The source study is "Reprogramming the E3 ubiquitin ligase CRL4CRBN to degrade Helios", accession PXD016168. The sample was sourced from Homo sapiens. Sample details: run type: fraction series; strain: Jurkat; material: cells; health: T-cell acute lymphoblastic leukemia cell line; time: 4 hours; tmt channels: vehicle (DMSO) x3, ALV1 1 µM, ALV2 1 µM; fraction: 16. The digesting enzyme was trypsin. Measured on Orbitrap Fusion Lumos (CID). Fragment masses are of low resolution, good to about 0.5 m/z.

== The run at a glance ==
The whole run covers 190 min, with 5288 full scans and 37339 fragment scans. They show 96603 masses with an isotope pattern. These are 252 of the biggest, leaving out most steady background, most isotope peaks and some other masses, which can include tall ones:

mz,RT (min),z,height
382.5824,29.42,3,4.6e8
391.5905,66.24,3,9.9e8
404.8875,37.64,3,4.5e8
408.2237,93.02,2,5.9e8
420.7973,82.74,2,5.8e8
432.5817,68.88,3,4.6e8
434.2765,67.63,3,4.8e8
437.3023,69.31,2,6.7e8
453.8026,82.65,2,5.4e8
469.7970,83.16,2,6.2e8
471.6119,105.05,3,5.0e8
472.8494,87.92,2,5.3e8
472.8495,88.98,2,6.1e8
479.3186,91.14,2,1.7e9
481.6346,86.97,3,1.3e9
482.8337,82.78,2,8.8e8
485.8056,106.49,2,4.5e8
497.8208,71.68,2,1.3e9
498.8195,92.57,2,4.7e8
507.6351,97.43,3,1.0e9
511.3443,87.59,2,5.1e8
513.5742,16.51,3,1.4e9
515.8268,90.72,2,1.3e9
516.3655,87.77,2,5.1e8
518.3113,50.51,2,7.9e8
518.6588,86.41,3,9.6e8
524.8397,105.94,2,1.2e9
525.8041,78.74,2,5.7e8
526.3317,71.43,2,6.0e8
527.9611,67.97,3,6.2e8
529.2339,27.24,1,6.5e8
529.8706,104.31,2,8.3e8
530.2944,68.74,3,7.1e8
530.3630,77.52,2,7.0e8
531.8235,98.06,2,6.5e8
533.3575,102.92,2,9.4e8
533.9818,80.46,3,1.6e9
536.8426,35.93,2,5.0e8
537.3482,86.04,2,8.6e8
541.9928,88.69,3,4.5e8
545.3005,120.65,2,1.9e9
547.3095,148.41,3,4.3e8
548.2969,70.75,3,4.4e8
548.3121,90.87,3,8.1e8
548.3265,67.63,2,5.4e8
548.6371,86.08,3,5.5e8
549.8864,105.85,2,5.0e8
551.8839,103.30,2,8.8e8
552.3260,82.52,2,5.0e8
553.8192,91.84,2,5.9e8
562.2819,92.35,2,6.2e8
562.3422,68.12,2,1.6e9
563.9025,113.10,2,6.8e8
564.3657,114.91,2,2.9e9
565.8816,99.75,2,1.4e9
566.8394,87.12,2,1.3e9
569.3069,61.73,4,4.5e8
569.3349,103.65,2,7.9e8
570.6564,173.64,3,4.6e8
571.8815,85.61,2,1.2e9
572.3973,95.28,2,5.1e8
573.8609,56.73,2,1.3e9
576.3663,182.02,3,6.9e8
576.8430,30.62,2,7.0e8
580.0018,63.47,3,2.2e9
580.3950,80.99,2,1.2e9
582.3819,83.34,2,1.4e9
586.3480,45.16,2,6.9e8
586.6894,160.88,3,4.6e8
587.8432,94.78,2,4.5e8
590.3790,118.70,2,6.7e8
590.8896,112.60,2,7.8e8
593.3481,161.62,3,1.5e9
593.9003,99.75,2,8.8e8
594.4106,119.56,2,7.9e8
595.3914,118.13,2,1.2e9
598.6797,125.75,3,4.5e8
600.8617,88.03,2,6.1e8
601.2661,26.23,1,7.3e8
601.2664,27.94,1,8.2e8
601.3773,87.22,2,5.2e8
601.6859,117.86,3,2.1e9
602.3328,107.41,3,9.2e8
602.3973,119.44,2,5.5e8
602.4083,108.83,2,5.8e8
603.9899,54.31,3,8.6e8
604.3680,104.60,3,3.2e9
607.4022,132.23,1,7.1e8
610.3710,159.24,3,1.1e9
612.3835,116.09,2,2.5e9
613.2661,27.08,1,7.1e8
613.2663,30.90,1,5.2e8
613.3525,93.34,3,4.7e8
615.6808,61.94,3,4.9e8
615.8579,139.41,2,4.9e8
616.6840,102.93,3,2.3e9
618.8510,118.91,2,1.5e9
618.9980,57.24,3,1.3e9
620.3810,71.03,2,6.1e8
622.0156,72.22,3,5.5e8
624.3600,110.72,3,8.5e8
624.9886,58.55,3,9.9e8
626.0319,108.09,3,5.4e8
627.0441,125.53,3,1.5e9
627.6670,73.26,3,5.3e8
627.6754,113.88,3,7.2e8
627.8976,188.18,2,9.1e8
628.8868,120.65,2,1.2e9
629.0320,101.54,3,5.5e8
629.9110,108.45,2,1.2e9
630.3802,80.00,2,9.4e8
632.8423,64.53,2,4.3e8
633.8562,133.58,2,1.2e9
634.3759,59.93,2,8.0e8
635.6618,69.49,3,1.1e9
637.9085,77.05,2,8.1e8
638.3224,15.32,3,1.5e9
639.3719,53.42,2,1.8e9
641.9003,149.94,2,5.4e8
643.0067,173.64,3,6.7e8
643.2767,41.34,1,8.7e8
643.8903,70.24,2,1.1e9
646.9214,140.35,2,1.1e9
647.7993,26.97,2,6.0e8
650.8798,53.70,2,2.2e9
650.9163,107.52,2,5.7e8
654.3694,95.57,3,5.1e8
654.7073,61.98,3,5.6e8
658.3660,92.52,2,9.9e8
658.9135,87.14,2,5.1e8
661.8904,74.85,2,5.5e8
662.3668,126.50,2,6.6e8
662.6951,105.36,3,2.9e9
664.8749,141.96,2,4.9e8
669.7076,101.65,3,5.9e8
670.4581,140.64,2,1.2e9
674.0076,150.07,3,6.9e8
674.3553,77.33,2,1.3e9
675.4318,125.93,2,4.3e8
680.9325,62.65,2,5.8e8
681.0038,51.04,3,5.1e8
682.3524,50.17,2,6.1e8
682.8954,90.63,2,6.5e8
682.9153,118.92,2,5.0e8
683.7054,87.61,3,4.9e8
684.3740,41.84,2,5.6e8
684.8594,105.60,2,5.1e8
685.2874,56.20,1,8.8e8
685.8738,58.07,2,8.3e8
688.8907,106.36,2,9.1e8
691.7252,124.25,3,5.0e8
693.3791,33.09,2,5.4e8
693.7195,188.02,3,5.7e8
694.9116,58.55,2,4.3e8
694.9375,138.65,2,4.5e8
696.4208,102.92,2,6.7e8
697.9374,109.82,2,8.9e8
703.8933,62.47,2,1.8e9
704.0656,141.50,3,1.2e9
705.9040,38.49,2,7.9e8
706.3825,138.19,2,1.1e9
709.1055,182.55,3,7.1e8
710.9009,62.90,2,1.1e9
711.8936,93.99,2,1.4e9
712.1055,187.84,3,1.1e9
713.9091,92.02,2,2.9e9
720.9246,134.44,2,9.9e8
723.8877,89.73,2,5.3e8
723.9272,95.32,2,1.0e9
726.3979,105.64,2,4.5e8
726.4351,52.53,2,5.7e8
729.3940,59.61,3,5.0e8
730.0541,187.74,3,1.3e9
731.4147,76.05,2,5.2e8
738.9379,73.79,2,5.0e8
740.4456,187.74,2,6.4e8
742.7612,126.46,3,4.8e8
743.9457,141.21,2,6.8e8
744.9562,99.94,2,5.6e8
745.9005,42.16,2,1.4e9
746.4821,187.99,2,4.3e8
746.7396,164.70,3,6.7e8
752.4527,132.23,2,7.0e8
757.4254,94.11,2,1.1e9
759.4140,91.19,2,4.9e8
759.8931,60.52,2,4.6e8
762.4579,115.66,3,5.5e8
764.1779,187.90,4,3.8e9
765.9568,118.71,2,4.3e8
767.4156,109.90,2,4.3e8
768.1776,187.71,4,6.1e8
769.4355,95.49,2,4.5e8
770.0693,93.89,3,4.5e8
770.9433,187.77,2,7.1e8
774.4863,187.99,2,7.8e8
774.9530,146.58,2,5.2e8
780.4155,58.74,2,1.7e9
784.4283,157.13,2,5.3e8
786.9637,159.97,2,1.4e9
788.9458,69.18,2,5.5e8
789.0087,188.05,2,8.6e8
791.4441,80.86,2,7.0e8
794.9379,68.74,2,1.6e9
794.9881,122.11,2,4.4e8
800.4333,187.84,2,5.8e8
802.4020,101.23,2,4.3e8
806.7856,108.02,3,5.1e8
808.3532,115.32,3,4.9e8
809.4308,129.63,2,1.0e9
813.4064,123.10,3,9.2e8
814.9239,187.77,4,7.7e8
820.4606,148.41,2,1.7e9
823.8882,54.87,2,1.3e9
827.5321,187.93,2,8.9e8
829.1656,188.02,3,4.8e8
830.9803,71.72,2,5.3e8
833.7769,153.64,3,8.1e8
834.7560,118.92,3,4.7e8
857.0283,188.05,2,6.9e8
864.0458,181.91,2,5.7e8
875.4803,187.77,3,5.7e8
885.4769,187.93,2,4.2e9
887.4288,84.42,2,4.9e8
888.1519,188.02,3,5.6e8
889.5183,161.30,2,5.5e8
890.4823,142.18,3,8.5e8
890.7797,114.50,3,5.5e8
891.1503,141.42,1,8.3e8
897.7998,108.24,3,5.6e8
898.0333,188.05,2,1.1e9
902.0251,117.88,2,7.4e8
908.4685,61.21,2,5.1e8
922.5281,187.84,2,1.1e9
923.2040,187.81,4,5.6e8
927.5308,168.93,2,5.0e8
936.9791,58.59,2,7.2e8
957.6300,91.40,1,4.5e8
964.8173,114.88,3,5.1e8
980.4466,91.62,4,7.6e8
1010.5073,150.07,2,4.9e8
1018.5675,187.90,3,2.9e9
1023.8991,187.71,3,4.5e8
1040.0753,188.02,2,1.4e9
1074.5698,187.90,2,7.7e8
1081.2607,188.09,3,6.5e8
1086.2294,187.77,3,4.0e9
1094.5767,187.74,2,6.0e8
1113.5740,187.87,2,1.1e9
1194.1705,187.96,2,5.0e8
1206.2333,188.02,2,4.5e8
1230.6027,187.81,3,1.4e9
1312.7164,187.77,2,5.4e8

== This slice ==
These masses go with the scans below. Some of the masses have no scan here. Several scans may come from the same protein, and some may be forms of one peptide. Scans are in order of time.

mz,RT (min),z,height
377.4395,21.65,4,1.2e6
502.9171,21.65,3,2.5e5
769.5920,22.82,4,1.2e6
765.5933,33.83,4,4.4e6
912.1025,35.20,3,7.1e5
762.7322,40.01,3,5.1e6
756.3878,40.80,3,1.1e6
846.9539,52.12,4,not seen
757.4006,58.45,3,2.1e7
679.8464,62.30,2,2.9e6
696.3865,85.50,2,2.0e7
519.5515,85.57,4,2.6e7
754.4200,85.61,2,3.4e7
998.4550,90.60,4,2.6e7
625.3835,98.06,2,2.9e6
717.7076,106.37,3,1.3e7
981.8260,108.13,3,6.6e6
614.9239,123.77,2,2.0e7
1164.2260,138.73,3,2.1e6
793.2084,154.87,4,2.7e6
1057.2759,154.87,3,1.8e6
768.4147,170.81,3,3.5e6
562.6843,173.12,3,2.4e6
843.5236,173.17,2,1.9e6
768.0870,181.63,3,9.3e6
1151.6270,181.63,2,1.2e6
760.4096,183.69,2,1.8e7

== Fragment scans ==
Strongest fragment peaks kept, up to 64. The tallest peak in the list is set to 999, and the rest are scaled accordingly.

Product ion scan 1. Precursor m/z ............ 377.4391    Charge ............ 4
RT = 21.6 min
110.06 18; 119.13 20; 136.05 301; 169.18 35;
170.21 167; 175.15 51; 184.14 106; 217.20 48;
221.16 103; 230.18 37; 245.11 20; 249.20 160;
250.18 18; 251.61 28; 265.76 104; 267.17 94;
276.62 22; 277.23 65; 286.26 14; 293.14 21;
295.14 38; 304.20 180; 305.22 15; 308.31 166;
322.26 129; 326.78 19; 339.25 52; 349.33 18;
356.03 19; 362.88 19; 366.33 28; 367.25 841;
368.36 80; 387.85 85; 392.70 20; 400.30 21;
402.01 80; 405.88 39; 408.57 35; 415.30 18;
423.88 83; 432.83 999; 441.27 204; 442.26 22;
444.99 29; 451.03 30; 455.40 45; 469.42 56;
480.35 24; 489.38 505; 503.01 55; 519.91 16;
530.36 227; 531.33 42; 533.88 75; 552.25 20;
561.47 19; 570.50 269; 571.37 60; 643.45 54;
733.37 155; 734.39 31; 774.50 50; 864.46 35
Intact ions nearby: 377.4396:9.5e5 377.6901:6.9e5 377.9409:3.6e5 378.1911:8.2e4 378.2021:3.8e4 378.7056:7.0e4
Peak labels: y1 at 175.15; y2 at 304.20; y3 at 441.27; y3++ at 221.16; y5 at 733.37; y6 at 864.46; y6++ at 432.83; y7++ at 489.38; b1++ at 184.14; b2 at 530.36; b2++ at 265.76; b3 at 643.45; b3++ at 322.26; b4 at 774.50; b4++ at 387.85; b5++ at 469.42; b6++ at 533.88; y6-H2O++ at 423.88; a1 at 339.25; b1 or y5++ at 367.25; immonium Y at 136.05; y3 isotope at 442.26; b2 isotope at 531.33; y5 isotope at 734.39
Peptide matches: {"[TMT6plex]-HYLMYEHER": "secure"}

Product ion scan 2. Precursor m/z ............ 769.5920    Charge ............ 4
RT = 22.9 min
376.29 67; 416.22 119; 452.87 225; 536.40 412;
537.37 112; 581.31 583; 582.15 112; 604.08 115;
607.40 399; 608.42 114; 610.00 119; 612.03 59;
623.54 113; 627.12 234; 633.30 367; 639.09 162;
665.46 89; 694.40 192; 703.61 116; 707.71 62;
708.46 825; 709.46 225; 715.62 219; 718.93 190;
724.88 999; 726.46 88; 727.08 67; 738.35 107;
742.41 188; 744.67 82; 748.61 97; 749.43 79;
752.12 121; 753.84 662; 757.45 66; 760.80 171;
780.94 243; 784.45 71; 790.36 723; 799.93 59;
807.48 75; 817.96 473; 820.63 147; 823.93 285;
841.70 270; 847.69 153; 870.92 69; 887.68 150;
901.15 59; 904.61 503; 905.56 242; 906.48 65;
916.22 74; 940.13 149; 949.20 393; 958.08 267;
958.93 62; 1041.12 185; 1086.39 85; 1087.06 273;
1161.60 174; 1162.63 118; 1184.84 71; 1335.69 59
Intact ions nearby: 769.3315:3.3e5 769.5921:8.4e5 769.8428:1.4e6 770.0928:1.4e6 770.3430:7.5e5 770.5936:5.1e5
Peak labels: y1 at 376.29; y2 at 536.40; y3 at 607.40; y4 at 708.46; y5 at 807.48; y6 at 904.61; y6++ at 452.87; y8 at 1161.60; y10 at 1335.69; y11++ at 718.93; y14++ at 916.22; b2 at 416.22; b4 at 633.30; b9++ at 623.54; b11++ at 752.12; b12++ at 820.63; b13++ at 870.92; b14+++ at 610.00; b15++ at 958.08; b15+++ at 639.09; b17++ at 1086.39; b17+++ at 724.88; b19++ at 1184.84; b19+++ at 790.36; b20+++ at 823.93; b21+++ at 847.69; b15-H2O++ at 949.20; a5 at 742.41; y8++ or b13+++ at 581.31; y21+++ or y6-NH3 at 887.68; y2 isotope at 537.37; y3 isotope at 608.42; y4 isotope at 709.46; y6 isotope at 905.56; y8 isotope at 1162.63
Peptide matches: {"[TMT6plex]-ADC[Carbamidomethyl]GHPC[Carbamidomethyl]M[Oxidation]APC[Carbamidomethyl]HTSSPC[Carbamidomethyl]PVTAC[Carbamidomethyl]K[TMT6plex]": "secure"}

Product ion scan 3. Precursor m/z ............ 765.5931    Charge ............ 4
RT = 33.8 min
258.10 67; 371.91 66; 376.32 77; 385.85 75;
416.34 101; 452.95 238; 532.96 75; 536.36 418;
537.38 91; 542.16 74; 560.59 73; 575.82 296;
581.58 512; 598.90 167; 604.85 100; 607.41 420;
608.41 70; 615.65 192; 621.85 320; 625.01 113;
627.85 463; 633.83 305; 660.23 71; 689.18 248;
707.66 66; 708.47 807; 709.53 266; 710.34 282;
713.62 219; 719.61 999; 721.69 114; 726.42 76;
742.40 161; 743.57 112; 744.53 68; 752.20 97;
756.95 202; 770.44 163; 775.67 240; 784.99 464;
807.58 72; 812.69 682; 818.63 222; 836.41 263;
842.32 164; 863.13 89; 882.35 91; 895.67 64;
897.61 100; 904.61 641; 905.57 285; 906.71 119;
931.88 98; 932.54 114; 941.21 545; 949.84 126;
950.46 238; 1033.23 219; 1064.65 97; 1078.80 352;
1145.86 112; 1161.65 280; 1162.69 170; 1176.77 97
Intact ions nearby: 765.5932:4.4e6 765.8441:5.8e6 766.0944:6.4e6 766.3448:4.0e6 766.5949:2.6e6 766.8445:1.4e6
Relative to scan 2, this peptide measures about 16.00 Da lighter. Recurring here: scan 2's y1, y2, y3, y4, y5, y6, y6++ and y8. Shifted by that mass, divided by the ion's charge: that scan's b12++ to 812.69, b13++ to 863.13, b15++ to 949.84, b15+++ to 633.83, b17++ to 1078.80.
Peak labels: y1 at 376.32; y2 at 536.36; y3 at 607.41; y4 at 708.47; y5 at 807.58; y6 at 904.61; y6++ at 452.95; y7 at 1064.65; y7++ at 532.96; y8 at 1161.65; y8++ at 581.58; y9++ at 625.01; y18++ at 1145.86; y21+++ at 882.35; b2 at 416.34; b5 at 770.44; b5++ at 385.85; b12++ at 812.69; b12+++ at 542.16; b13++ at 863.13; b13+++ at 575.82; b15++ at 949.84; b15+++ at 633.83; b17++ at 1078.80; b19++ at 1176.77; b19+++ at 784.99; b20+++ at 818.63; b21+++ at 842.32; b14-H2O++ at 897.61; b15-H2O++ at 941.21; a5 at 742.40; y2 isotope at 537.38; y3 isotope at 608.41; y4 isotope at 709.53; y6 isotope at 905.57; y8 isotope at 1162.69
Peptide matches: {"[TMT6plex]-ADC[Carbamidomethyl]GHPC[Carbamidomethyl]MAPC[Carbamidomethyl]HTSSPC[Carbamidomethyl]PVTAC[Carbamidomethyl]K[TMT6plex]": "secure"}

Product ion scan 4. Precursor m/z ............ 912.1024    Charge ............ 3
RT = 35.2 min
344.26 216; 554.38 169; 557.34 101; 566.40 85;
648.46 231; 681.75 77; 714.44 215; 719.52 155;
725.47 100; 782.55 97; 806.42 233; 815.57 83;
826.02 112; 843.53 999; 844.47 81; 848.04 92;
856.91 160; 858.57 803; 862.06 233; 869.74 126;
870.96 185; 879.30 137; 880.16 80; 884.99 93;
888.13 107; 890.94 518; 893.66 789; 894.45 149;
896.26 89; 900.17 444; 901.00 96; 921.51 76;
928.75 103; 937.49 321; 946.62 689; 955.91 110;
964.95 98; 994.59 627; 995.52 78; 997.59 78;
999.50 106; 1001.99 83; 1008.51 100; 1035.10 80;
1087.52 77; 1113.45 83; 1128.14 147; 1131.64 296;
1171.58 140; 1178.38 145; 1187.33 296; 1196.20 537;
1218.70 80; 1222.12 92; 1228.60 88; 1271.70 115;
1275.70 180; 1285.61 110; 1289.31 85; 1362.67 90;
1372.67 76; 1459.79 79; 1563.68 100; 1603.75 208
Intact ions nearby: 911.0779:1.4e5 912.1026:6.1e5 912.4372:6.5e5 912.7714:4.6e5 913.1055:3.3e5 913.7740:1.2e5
Peak labels: y6 at 648.46; y7 at 719.52; y8 at 806.42; y9 at 893.66; y10 at 994.59; y11 at 1131.64; y11++ at 566.40; y12 at 1218.70; y13 at 1275.70; y14 at 1362.67; y14++ at 681.75; y15++ at 725.47; y17 at 1563.68; y17++ at 782.55; y18++ at 826.02; y19++ at 869.74; y21++ at 946.62; y25++ at 1196.20; b1 at 344.26; b3 at 554.38; b4 at 714.44; b5 at 843.53; b7 at 997.59; b9 at 1171.58; b10 at 1228.60; b11 at 1285.61; b12 at 1372.67; b13 at 1459.79; b15 at 1603.75; b16++ at 870.96; b17++ at 921.51; b18++ at 964.95; b19++ at 1008.51; b21++ at 1087.52; y21-H2O++ at 937.49; y22-H2O++ at 1001.99; b16-H2O++ at 862.06; b19-H2O++ at 999.50; b20-H2O++ at 1035.10; b22-H2O++ at 1128.14; b24-H2O++ at 1222.12; b25-H2O++ at 1271.70; b5 isotope at 844.47; y10 isotope at 995.52
Peptide matches: {"[TMT6plex]-NPLC[Carbamidomethyl]EPGSSGGSSGSHTSSASVTSVR": "secure"}

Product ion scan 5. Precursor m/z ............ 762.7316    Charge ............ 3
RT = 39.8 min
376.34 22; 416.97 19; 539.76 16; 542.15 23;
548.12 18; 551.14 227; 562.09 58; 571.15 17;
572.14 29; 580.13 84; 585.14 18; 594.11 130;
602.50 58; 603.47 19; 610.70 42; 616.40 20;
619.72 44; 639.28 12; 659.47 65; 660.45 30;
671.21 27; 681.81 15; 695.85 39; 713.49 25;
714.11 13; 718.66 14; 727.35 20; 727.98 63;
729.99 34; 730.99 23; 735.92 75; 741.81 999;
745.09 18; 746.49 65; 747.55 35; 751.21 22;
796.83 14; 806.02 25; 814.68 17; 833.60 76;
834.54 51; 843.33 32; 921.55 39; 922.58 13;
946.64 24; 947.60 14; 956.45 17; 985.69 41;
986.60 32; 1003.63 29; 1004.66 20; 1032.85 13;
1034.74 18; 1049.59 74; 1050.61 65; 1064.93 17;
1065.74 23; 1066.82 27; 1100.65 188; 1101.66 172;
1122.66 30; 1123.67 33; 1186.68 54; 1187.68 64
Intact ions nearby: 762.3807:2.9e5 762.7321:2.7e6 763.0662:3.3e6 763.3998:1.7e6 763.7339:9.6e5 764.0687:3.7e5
Peak labels: y1 at 376.34; y3 at 602.50; y4 at 659.47; y5 at 746.49; y6 at 833.60; y7 at 946.64; y8 at 1003.63; y9 at 1100.65; y9++ at 551.14; b7 at 921.55; b8 at 1049.59; b9 at 1186.68; b9++ at 594.11; b12++ at 727.35; y3 isotope at 603.47; y4 isotope at 660.45; y5 isotope at 747.55; y6 isotope at 834.54; b7 isotope at 922.58; y7 isotope at 947.60; y8 isotope at 1004.66
Peptide matches: {"[TMT6plex]-SEGLSM[Oxidation]AQHPGLSSGPEK[TMT6plex]": "secure"}

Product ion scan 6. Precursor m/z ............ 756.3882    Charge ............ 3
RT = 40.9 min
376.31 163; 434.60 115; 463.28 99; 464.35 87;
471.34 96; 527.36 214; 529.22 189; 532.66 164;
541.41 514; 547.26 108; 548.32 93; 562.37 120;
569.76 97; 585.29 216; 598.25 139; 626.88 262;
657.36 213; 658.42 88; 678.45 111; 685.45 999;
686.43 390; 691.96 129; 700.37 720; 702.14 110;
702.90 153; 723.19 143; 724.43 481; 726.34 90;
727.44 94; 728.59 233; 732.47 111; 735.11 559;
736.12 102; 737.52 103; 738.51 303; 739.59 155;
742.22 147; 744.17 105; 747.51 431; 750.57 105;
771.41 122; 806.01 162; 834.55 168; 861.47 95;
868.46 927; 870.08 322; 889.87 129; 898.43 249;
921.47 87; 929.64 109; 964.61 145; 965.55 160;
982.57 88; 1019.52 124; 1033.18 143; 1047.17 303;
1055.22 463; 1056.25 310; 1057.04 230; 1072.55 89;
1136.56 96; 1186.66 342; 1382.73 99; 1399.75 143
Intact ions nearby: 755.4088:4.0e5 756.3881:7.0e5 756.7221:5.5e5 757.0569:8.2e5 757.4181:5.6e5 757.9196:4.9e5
Peak labels: y5 at 529.22; y7 at 657.36; y8 at 771.41; y9 at 868.46; y11 at 1072.55; y13 at 1186.66; y16++ at 735.11; b10++ at 541.41; b11++ at 569.76; b12++ at 598.25; b13++ at 626.88; b14 at 1399.75; b14++ at 700.37; b16++ at 806.01; b17++ at 834.55; b18++ at 870.08; b19++ at 898.43; b22++ at 1047.17; b6-NH3 at 724.43; parent-H2O+++ at 750.57
Peptide matches: {"[TMT6plex]-GLGR[Methyl]GGGGPEGGGFPNGAGPAER": "favoured", "[TMT6plex]-GLGRGGGGPE[Methyl]GGGFPNGAGPAER": "outside chance"}
These differ only in where the modification sits.

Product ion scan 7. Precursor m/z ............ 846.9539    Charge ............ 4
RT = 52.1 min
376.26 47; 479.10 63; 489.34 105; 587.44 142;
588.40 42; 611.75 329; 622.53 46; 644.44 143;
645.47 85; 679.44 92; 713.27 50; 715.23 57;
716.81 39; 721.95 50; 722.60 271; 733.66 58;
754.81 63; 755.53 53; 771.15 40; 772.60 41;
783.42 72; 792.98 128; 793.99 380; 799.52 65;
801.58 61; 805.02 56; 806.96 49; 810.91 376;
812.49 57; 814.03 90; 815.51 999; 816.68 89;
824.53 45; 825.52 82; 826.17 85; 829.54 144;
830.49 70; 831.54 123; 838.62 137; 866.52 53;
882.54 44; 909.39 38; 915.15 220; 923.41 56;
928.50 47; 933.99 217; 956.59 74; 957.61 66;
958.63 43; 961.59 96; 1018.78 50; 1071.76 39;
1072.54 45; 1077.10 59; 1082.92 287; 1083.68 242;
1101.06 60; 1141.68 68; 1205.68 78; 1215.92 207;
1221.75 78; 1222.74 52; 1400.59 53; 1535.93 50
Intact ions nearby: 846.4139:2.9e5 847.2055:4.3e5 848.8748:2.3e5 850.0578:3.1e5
Peak labels: y1 at 376.26; y4 at 587.44; y5 at 644.44; y6 at 772.60; y8 at 956.59; y11 at 1221.75; y11++ at 611.75; y17++ at 1071.76; b5 at 799.52; b14+++ at 679.44; b15++ at 1082.92; b18+++ at 810.91; y4 isotope at 588.40; y11 isotope at 1222.74
Peptide matches: {"[TMT6plex]-LQEAQMQQGPEAHK[TMT6plex]EPPAPSQGPGGK[TMT6plex]": "secure"}

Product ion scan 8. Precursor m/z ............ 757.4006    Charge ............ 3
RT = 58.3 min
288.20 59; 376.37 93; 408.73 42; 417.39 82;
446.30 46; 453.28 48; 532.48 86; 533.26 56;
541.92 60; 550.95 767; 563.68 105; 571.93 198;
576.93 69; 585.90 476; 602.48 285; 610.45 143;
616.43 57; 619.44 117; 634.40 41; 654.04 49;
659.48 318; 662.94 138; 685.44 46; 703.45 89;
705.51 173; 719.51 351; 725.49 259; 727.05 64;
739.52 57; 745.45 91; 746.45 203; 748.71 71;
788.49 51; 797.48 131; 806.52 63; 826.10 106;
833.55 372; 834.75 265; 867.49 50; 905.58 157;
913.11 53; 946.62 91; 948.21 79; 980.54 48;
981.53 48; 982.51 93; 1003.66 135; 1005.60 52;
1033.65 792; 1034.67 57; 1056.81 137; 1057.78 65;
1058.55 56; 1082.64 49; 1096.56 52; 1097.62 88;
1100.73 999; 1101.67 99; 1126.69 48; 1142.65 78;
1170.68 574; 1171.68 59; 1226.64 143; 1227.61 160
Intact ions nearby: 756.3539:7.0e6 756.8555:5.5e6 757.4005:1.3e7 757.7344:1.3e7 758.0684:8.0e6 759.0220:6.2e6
Compared with scan 5, this peptide measures about 15.99 Da lighter. The peaks in common include scan 5's y3, y4, y5, y6, y7, y8, y9 and y9++. Moved by the same mass, divided by the ion's charge: scan 5's b7 to 905.58, b8 to 1033.65, b9 to 1170.68, b9++ to 585.90.
Peak labels: y1 at 376.37; y3 at 602.48; y4 at 659.48; y5 at 746.45; y6 at 833.55; y6++ at 417.39; y7 at 946.62; y8 at 1003.66; y9 at 1100.73; y9++ at 550.95; y10++ at 619.44; y16++ at 913.11; b2 at 446.30; b4 at 616.43; b5 at 703.45; b7 at 905.58; b8 at 1033.65; b9 at 1170.68; b9++ at 585.90; b10++ at 634.40; b11++ at 662.94; b17++ at 948.21; y9-H2O++ at 541.92; y10-H2O++ at 610.45; b5-H2O at 685.44; b9-H2O++ at 576.93; b11-H2O++ at 654.04; b14-H2O++ at 797.48; b15-H2O++ at 826.10; a8 at 1005.60; b8 isotope at 1034.67; y9 isotope at 1101.67; b9 isotope at 1171.68
Peptide matches: {"[TMT6plex]-SEGLSMAQHPGLSSGPEK[TMT6plex]": "secure"}

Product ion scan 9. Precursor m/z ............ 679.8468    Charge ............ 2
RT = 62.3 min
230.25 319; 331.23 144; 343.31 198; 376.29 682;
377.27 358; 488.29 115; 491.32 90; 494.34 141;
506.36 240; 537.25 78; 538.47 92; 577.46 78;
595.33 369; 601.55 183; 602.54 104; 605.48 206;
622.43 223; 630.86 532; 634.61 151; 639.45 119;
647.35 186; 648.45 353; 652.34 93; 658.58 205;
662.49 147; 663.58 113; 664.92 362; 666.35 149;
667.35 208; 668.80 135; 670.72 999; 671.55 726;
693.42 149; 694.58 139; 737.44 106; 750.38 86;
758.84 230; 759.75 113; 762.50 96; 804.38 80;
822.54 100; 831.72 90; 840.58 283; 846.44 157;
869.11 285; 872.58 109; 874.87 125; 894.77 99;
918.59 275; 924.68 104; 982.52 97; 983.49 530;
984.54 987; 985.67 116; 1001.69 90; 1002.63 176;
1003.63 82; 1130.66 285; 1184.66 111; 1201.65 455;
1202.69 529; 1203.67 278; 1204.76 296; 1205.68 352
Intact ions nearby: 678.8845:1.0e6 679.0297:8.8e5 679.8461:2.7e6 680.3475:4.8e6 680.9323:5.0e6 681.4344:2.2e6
Peak labels: y1 at 376.29; y2 at 491.32; y3 at 622.43; y4 at 693.42; y5 at 822.54; y6 at 982.52; b2 at 537.25; b3 at 666.35; b4 at 737.44; b6 at 983.49; y5-H2O at 804.38; b3-H2O at 648.45; parent-H2O++ at 670.72
Peptide matches: {"[TMT6plex]-FC[Carbamidomethyl]EAMDK[TMT6plex]": "secure"}

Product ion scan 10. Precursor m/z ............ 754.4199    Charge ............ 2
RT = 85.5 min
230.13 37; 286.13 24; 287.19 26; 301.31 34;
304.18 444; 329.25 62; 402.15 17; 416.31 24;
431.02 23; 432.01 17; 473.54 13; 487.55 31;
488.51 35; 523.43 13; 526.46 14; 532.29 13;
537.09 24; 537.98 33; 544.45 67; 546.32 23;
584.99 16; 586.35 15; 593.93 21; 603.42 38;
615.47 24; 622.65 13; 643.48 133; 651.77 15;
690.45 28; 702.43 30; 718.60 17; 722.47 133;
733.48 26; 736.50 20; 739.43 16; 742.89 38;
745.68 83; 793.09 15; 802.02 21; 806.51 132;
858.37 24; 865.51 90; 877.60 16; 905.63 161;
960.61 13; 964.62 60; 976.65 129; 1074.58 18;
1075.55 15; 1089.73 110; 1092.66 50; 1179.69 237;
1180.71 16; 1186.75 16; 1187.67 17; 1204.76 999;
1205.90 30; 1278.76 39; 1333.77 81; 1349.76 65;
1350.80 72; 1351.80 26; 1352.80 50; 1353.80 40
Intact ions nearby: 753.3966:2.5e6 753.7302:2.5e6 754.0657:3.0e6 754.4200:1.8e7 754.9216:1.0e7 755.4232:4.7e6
Peak labels: y2 at 304.18; y5 at 603.42; y6 at 702.43; y7 at 865.51; y8 at 964.62; y9 at 1092.66; y10 at 1179.69; b1 at 329.25; b2 at 416.31; b3 at 544.45; b4 at 643.48; b5 at 806.51; b6 at 905.63; b7 at 976.65; b8 at 1089.73; b9 at 1204.76; b10 at 1333.77; y2-NH3 at 287.19; b9-H2O at 1186.75; a1 at 301.31; a4 at 615.47; parent-H2O++ at 745.68; y10 isotope at 1180.71; b9 isotope at 1205.90
Peptide matches: {"[TMT6plex]-VSQVYVAIDER": "secure"}

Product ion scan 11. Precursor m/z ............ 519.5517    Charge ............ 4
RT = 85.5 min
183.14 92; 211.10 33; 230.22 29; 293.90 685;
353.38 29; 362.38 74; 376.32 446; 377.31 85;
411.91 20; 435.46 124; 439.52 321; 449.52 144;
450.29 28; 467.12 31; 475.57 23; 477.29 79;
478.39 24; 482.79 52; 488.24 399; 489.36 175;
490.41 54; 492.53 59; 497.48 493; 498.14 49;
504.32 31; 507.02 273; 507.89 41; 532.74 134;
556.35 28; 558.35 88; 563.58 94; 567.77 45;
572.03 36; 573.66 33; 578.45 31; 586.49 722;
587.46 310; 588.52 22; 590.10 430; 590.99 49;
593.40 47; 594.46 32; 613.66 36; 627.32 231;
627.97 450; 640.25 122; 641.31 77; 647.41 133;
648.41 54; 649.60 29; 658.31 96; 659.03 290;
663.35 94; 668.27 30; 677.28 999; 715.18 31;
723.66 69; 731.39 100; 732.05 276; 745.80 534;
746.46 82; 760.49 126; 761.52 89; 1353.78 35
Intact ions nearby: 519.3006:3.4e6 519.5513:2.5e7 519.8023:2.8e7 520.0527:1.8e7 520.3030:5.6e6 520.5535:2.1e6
Peak labels: y1 at 376.32; y3 at 586.49; y3++ at 293.90; y4 at 723.66; y4++ at 362.38; y5++ at 411.91; y7++ at 532.74; y8++ at 590.10; y9++ at 658.31; y9+++ at 439.52; y10++ at 715.18; b4 at 647.41; b5 at 760.49; b6++ at 449.52; b7++ at 507.02; b8++ at 563.58; b9++ at 627.32; b10++ at 677.28; b11++ at 745.80; b11+++ at 497.48; y1 isotope at 377.31; y3 isotope at 587.46; b4 isotope at 648.41
Peptide matches: {"[TMT6plex]-ISGC[Carbamidomethyl]LHDIQVHPIK[TMT6plex]": "secure"}

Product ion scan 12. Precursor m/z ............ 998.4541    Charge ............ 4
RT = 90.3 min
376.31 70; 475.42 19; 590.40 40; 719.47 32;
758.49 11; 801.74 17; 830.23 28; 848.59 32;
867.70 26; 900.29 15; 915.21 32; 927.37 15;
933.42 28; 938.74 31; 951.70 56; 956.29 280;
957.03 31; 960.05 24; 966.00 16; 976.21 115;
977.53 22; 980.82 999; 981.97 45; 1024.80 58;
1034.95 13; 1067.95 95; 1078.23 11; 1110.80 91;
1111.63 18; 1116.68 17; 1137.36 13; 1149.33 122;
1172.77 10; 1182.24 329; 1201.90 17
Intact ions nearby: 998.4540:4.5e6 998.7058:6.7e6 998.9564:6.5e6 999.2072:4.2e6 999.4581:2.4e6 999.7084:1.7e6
Peak labels: -
Peptide matches: unknown

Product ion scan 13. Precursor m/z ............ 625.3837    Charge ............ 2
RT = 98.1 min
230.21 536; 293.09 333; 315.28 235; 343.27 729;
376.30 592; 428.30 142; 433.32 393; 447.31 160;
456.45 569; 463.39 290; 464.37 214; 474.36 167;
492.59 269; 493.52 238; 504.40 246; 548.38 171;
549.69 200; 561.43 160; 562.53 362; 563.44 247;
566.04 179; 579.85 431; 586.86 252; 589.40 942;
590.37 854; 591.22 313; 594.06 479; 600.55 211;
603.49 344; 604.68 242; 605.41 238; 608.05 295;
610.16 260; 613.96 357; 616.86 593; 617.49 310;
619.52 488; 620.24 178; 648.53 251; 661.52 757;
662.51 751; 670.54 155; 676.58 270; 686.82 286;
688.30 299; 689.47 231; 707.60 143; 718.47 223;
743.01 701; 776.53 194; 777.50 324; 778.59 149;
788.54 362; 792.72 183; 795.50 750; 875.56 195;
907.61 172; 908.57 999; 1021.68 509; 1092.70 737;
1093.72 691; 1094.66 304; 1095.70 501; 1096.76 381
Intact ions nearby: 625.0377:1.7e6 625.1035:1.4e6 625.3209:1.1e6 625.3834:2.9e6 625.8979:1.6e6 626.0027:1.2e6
Peak labels: y1 at 376.30; y2 at 463.39; y3 at 562.53; y4 at 661.52; y5 at 776.53; y6 at 907.61; b1 at 343.27; b2 at 474.36; b3 at 589.40; b4 at 688.30; b4-H2O at 670.54; a1 at 315.28; a3 at 561.43
Peptide matches: {"[TMT6plex]-LMDVVSK[TMT6plex]": "secure"}

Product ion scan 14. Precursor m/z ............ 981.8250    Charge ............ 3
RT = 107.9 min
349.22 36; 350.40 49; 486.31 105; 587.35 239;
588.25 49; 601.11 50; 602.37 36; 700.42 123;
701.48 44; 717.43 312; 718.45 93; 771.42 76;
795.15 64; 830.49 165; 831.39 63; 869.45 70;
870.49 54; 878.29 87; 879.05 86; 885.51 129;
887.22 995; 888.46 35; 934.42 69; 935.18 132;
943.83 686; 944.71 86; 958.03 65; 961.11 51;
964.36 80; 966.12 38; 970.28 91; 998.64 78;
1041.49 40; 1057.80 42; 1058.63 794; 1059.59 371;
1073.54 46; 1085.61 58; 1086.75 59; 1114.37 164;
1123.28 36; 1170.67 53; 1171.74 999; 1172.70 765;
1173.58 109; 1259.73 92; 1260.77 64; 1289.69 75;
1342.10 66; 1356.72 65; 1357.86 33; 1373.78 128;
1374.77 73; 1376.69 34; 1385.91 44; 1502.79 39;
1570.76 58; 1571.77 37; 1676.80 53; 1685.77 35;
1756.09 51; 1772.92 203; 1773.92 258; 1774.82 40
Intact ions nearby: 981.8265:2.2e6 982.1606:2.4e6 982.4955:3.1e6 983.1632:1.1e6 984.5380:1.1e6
Peak labels: y3 at 349.22; y4 at 486.31; y5 at 587.35; y6 at 700.42; y7 at 771.42; y8 at 885.51; y9 at 998.64; y10 at 1085.61; y11 at 1172.70; y12 at 1259.73; y13 at 1373.78; y15++ at 795.15; y17 at 1772.92; y17++ at 887.22; y18++ at 943.83; y20++ at 1057.80; y21++ at 1114.37; b4 at 602.37; b5 at 717.43; b6 at 830.49; b8 at 1058.63; y13-NH3 at 1356.72; b9 or y22++ at 1171.74; y5 isotope at 588.25; y6 isotope at 701.48; b5 isotope at 718.45; b6 isotope at 831.39; b8 isotope at 1059.59; y11 isotope at 1173.58; y12 isotope at 1260.77; y13-NH3 isotope at 1357.86; y13 isotope at 1374.77; y17 isotope at 1773.92
Peptide matches: {"[TMT6plex]-NNSGDILDIPSSQNSSSLNALTHSSR": "secure"}

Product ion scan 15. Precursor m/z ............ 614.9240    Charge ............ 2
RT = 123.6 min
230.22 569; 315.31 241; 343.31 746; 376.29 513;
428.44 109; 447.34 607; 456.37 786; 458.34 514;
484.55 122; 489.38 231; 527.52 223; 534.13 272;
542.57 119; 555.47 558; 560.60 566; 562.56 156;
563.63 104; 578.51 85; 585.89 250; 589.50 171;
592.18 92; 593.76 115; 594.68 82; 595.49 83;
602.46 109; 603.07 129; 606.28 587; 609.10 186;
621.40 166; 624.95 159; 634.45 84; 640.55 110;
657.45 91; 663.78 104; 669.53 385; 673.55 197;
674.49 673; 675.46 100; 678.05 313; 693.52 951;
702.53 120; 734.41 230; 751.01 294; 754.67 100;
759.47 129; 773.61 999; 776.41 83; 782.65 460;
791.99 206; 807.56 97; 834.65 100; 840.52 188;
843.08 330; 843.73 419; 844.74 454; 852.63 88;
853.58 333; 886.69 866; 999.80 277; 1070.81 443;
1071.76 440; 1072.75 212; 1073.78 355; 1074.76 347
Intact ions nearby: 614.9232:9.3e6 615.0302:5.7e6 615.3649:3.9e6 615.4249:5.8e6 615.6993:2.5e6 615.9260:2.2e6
Peak labels: y1 at 376.29; y2 at 447.34; y3 at 560.60; y4 at 674.49; y5 at 773.61; y6 at 886.69; b1 at 343.31; b2 at 456.37; b3 at 555.47; b4 at 669.53; b5 at 782.65; b6 at 853.58; y4-NH3 at 657.45; a1 at 315.31; a2 at 428.44; a3 at 527.52; parent-H2O++ at 606.28; y4 isotope at 675.46
Peptide matches: {"[TMT6plex]-LIVNIAK[TMT6plex]": "secure"}

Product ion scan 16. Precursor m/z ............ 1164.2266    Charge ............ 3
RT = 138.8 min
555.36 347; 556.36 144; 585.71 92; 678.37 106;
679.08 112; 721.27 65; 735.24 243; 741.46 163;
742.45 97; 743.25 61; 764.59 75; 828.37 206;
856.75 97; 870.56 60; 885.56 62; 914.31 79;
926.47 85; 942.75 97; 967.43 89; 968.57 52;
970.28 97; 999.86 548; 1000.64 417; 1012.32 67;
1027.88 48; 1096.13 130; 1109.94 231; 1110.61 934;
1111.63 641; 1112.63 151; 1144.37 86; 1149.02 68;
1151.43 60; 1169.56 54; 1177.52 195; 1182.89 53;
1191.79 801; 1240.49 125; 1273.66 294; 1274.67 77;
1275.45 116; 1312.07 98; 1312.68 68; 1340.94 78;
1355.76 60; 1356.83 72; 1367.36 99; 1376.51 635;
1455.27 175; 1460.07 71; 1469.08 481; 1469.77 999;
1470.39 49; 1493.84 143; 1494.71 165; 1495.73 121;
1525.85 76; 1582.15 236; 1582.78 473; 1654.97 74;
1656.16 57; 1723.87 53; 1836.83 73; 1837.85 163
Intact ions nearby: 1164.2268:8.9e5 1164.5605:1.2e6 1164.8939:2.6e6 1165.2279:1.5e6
Peak labels: y5 at 555.36; y6 at 741.46; y9 at 926.47; y11 at 1110.61; y12 at 1273.66; y14 at 1493.84; y19 at 1836.83; y21++ at 1012.32; b10++ at 585.71; b11 at 1355.76; b11++ at 678.37; b12++ at 735.24; b13 at 1525.85; b14 at 1654.97; b14++ at 828.37; b15++ at 856.75; b19++ at 999.86; b21++ at 1109.94; b25++ at 1312.07; b28++ at 1469.08; b30++ or y32++ at 1582.15; y6 isotope at 742.45; y11 isotope at 1111.63; y12 isotope at 1274.67; y14 isotope at 1494.71; b14 isotope at 1656.16
Peptide matches: {"[TMT6plex]-VR[Methyl]GGGPAETTWLGEGGGGDGYYPSGGAWPEPGR": "favoured"}

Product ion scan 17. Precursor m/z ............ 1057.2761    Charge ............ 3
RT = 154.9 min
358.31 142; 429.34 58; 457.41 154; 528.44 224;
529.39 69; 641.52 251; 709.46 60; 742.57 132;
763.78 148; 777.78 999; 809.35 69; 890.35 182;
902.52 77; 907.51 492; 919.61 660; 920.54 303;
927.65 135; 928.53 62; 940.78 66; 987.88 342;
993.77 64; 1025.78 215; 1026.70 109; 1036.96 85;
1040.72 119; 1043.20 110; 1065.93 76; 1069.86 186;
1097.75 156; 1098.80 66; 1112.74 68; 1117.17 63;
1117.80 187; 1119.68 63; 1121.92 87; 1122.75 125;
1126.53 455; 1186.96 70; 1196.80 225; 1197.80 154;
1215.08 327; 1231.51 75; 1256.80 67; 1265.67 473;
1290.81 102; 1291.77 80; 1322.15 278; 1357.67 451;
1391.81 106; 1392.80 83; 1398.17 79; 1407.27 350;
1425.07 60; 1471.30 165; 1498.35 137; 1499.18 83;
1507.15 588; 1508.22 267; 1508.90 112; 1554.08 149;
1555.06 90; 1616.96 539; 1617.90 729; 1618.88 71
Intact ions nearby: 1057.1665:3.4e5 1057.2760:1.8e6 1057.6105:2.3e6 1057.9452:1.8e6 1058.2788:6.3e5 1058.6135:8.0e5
Peak labels: y6 at 709.46; y8 at 919.61; y10 at 1119.68; y12 at 1290.81; y13 at 1391.81; y15 at 1616.96; y15++ at 809.35; y16++ at 987.88; y18++ at 1065.93; y21++ at 1215.08; y22++ at 1265.67; y23++ at 1322.15; y24++ at 1357.67; y25++ at 1407.27; b1 at 358.31; b2 at 457.41; b3 at 528.44; b4 at 641.52; b5 at 742.57; b7 at 927.65; b8 at 1040.72; b9 at 1097.75; b10 at 1196.80; b11 at 1554.08; b11++ at 777.78; b13++ at 890.35; b14++ at 940.78; b17++ at 1069.86; b18++ at 1126.53; b20++ at 1231.51; b24++ at 1425.07; b25++ at 1498.35; y8-NH3 at 902.52; b18-H2O++ at 1117.17; a2 at 429.34; b3 isotope at 529.39; y8 isotope at 920.54; b7 isotope at 928.53; b9 isotope at 1098.80; b10 isotope at 1197.80; y12 isotope at 1291.77; y13 isotope at 1392.80; b11 isotope at 1555.06
Peptide matches: {"[TMT6plex]-QVAITGQLGVK[TMT6plex]PQTGNSIPLTATNFR": "secure"}

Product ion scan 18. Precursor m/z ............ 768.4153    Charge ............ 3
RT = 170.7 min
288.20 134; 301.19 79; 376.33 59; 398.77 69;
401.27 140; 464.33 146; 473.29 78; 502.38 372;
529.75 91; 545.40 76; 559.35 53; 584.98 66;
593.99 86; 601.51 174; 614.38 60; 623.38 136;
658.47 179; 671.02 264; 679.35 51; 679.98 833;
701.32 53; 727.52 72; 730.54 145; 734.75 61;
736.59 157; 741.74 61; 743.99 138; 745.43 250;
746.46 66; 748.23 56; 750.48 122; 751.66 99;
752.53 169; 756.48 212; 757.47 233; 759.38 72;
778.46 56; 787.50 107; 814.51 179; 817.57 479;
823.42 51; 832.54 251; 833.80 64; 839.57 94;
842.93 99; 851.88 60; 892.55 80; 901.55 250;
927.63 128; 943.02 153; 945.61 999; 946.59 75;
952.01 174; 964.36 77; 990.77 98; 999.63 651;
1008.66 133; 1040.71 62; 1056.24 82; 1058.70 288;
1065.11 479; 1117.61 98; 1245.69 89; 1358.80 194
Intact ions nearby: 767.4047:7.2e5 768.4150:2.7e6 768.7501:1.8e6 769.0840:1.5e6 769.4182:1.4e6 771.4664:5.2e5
Peak labels: y2 at 288.20; y3 at 401.27; y4 at 502.38; y5 at 601.51; y6 at 730.54; y7 at 817.57; y9 at 1058.70; y9++ at 529.75; y10++ at 593.99; y13++ at 736.59; y15++ at 823.42; b3 at 545.40; b4 at 658.47; b5 at 745.43; b6 at 832.54; b9 at 1117.61; b9++ at 559.35; b10 at 1245.69; b10++ at 623.38; b12++ at 743.99; b13++ at 787.50; b15++ at 901.55; b16++ at 952.01; b17++ at 1008.66; b18++ at 1065.11; y9-H2O at 1040.71; y10-H2O++ at 584.98; b13-H2O++ at 778.46; b15-H2O++ at 892.55; b16-H2O++ at 943.02; b17-H2O++ at 999.63; b18-H2O++ at 1056.24; b11-H2O++ or y12-H2O++ at 671.02; y12++ or b11++ at 679.98; b6-H2O or y15-H2O++ at 814.51; b7-H2O or y8-H2O at 927.63; y8 or b7 at 945.61; y12 or b11 at 1358.80; b5 isotope at 746.46
Peptide matches: {"[TMT6plex]-AEDLSSLN[Deamidated]GQLQSEVTLLR": "uncertain"}

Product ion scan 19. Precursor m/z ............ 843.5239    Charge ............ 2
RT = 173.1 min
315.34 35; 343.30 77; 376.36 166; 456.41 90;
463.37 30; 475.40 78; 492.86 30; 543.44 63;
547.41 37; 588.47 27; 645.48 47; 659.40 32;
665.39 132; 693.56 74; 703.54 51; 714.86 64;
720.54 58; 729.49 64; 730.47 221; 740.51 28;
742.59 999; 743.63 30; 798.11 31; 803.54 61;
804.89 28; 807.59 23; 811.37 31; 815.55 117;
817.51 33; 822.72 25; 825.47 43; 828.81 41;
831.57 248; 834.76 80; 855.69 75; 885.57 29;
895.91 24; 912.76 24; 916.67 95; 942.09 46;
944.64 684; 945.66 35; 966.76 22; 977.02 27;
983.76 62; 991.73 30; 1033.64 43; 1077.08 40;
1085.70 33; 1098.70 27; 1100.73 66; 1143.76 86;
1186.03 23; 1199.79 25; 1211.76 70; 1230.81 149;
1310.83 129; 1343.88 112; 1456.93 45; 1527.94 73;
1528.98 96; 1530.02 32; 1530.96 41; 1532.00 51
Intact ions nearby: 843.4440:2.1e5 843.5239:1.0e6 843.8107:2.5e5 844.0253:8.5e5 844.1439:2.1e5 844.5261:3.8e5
Peak labels: y1 at 376.36; y2 at 475.40; y3 at 588.47; y4 at 645.48; y5 at 742.59; y6 at 855.69; y7 at 983.76; y8 at 1143.76; y9 at 1230.81; y10 at 1343.88; b1 at 343.30; b2 at 456.41; b3 at 543.44; b4 at 703.54; b5 at 831.57; b6 at 944.64; b8 at 1098.70; b9 at 1211.76; b10 at 1310.83; y7-NH3 at 966.76; a1 at 315.34; a5 at 803.54; a6 at 916.67; parent-H2O++ at 834.76; y5 isotope at 743.63; b6 isotope at 945.66
Peptide matches: {"[TMT6plex]-LLSC[Carbamidomethyl]QIPGLVK[TMT6plex]": "secure"}

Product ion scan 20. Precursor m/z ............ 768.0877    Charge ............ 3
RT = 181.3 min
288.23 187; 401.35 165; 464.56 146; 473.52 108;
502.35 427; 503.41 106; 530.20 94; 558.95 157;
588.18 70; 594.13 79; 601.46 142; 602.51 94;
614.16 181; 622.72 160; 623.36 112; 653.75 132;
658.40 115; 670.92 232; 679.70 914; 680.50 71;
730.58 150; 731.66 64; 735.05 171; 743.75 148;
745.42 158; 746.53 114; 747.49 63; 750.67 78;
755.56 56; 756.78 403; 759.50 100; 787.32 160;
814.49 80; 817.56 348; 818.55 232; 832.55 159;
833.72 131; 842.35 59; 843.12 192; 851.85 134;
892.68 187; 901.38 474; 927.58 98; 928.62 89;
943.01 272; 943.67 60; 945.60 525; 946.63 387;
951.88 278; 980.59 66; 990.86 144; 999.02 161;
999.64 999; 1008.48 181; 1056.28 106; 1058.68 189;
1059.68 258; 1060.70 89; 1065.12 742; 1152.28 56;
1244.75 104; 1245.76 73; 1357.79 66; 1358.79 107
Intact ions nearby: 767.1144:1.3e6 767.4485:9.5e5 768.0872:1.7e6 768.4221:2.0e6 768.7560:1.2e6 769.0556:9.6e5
Peak labels: y2 at 288.23; y3 at 401.35; y4 at 502.35; y5 at 601.46; y6 at 730.58; y7 at 817.56; y9 at 1058.68; y10++ at 594.13; b4 at 658.40; b5 at 745.42; b6 at 832.55; b8 at 1059.68; b9++ at 558.95; b10 at 1244.75; b12++ at 743.75; b15++ at 901.38; b16++ at 951.88; b14-H2O++ at 842.35; y8++ or b7++ at 473.52; y11++ or b10++ at 622.72; y12++ or b11++ at 679.70; b7-H2O or y8-H2O at 927.58; y8 or b7 at 945.60; y4 isotope at 503.41; y6 isotope at 731.66; y7 isotope at 818.55; b8 isotope at 1060.70; b10 isotope at 1245.76
Peptide matches: {"[TMT6plex]-AEDLSSLNGQLQSEVTLLR": "secure"}

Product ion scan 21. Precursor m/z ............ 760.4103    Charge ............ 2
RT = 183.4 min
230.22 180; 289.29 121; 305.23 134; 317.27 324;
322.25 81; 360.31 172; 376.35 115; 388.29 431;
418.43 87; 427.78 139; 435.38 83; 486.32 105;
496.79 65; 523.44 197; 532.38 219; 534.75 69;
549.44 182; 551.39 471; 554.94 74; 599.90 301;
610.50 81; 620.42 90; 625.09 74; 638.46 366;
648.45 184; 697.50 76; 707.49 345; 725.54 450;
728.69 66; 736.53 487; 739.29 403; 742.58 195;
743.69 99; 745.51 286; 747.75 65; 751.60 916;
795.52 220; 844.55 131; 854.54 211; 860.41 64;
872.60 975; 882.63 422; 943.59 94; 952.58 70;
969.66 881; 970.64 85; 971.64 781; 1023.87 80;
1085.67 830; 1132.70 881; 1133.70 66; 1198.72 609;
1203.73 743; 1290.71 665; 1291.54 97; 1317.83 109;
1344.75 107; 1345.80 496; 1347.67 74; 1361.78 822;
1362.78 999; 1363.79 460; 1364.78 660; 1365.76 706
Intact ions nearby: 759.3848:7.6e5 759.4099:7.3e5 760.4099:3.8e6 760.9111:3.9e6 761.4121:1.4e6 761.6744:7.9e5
Peak labels: y2 at 322.25; y3 at 435.38; y4 at 549.44; y5 at 648.45; y6 at 795.52; y7 at 882.63; y8 at 969.66; y9 at 1132.70; y10 at 1203.73; b1 at 317.27; b2 at 388.29; b3 at 551.39; b4 at 638.46; b5 at 725.54; b6 at 872.60; b7 at 971.64; b8 at 1085.67; b9 at 1198.72; b10 at 1345.80; y2-NH3 at 305.23; y3-NH3 at 418.43; y4-NH3 at 532.38; y8-NH3 at 952.58; b4-H2O at 620.42; b5-H2O at 707.49; b6-H2O at 854.54; a1 at 289.29; a2 at 360.31; a3 at 523.44; a4 at 610.50; a5 at 697.50; a6 at 844.55; a7 at 943.59; a10 at 1317.83; parent-H2O++ at 751.60; y8 isotope at 970.64; y9 isotope at 1133.70
Peptide matches: {"[TMT6plex]-SAYSSFVNLFR": "secure"}

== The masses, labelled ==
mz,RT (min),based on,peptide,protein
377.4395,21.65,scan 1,[TMT6plex]-HYLMYEHER,PIKFYVE
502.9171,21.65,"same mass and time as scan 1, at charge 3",[TMT6plex]-HYLMYEHER,PIKFYVE
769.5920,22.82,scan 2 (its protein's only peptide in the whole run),[TMT6plex]-ADC[Carbamidomethyl]GHPC[Carbamidomethyl]M[Oxidation]APC[Carbamidomethyl]HTSSPC[Carbamidomethyl]PVTAC[Carbamidomethyl]K[TMT6plex],NFX1 (rests on one peptide)
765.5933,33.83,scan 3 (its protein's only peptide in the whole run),[TMT6plex]-ADC[Carbamidomethyl]GHPC[Carbamidomethyl]MAPC[Carbamidomethyl]HTSSPC[Carbamidomethyl]PVTAC[Carbamidomethyl]K[TMT6plex],NFX1 (rests on one peptide)
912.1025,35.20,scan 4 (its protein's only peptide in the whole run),[TMT6plex]-NPLC[Carbamidomethyl]EPGSSGGSSGSHTSSASVTSVR,TMEM39B (rests on one peptide)
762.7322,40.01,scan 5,[TMT6plex]-SEGLSM[Oxidation]AQHPGLSSGPEK[TMT6plex],MRM1
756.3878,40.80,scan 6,[TMT6plex]-GLGR[Methyl]GGGGPEGGGFPNGAGPAER (uncertain),"PAIP1, if the peptide is right"
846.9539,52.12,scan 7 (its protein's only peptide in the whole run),[TMT6plex]-LQEAQMQQGPEAHK[TMT6plex]EPPAPSQGPGGK[TMT6plex],GLE1 (rests on one peptide)
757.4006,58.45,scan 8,[TMT6plex]-SEGLSMAQHPGLSSGPEK[TMT6plex],MRM1
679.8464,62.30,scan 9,[TMT6plex]-FC[Carbamidomethyl]EAMDK[TMT6plex],PIKFYVE
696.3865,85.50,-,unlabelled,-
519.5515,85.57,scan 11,[TMT6plex]-ISGC[Carbamidomethyl]LHDIQVHPIK[TMT6plex],KIF14
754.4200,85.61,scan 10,[TMT6plex]-VSQVYVAIDER,PIKFYVE
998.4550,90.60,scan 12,unlabelled,-
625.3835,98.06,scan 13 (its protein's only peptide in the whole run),[TMT6plex]-LMDVVSK[TMT6plex],CHPF2 (rests on one peptide)
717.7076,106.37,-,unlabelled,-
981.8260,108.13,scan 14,[TMT6plex]-NNSGDILDIPSSQNSSSLNALTHSSR,KIF14
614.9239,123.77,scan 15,[TMT6plex]-LIVNIAK[TMT6plex],KIF14
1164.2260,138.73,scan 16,[TMT6plex]-VR[Methyl]GGGPAETTWLGEGGGGDGYYPSGGAWPEPGR (uncertain),"BAG4, if the peptide is right"
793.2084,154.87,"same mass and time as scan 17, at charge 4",[TMT6plex]-QVAITGQLGVK[TMT6plex]PQTGNSIPLTATNFR,NFRKB
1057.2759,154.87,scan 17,[TMT6plex]-QVAITGQLGVK[TMT6plex]PQTGNSIPLTATNFR,NFRKB
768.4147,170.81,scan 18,[TMT6plex]-AEDLSSLN[Deamidated]GQLQSEVTLLR (only a guess),"ATF2, if the peptide is right"
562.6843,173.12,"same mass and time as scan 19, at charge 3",[TMT6plex]-LLSC[Carbamidomethyl]QIPGLVK[TMT6plex],CLUH
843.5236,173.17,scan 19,[TMT6plex]-LLSC[Carbamidomethyl]QIPGLVK[TMT6plex],CLUH
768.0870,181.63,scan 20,[TMT6plex]-AEDLSSLNGQLQSEVTLLR,ATF2
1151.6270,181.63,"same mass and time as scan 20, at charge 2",[TMT6plex]-AEDLSSLNGQLQSEVTLLR,ATF2
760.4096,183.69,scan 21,[TMT6plex]-SAYSSFVNLFR,PIKFYVE

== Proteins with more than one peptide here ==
- Scans 1, 9, 10 and 21: 4 peptides of 1-phosphatidylinositol 3-phosphate 5-kinase (PIKFYVE, Q9Y2I7). These scans cover residues 44-54, 1420-1430, 1649-1657 and 2076-2082 of its 2098 residues.
- Scans 11, 14 and 15: 3 peptides of Kinesin-like protein KIF14 (KIF14, Q15058). These scans cover residues 10-35, 700-706 and 1199-1212 of its 1648 residues.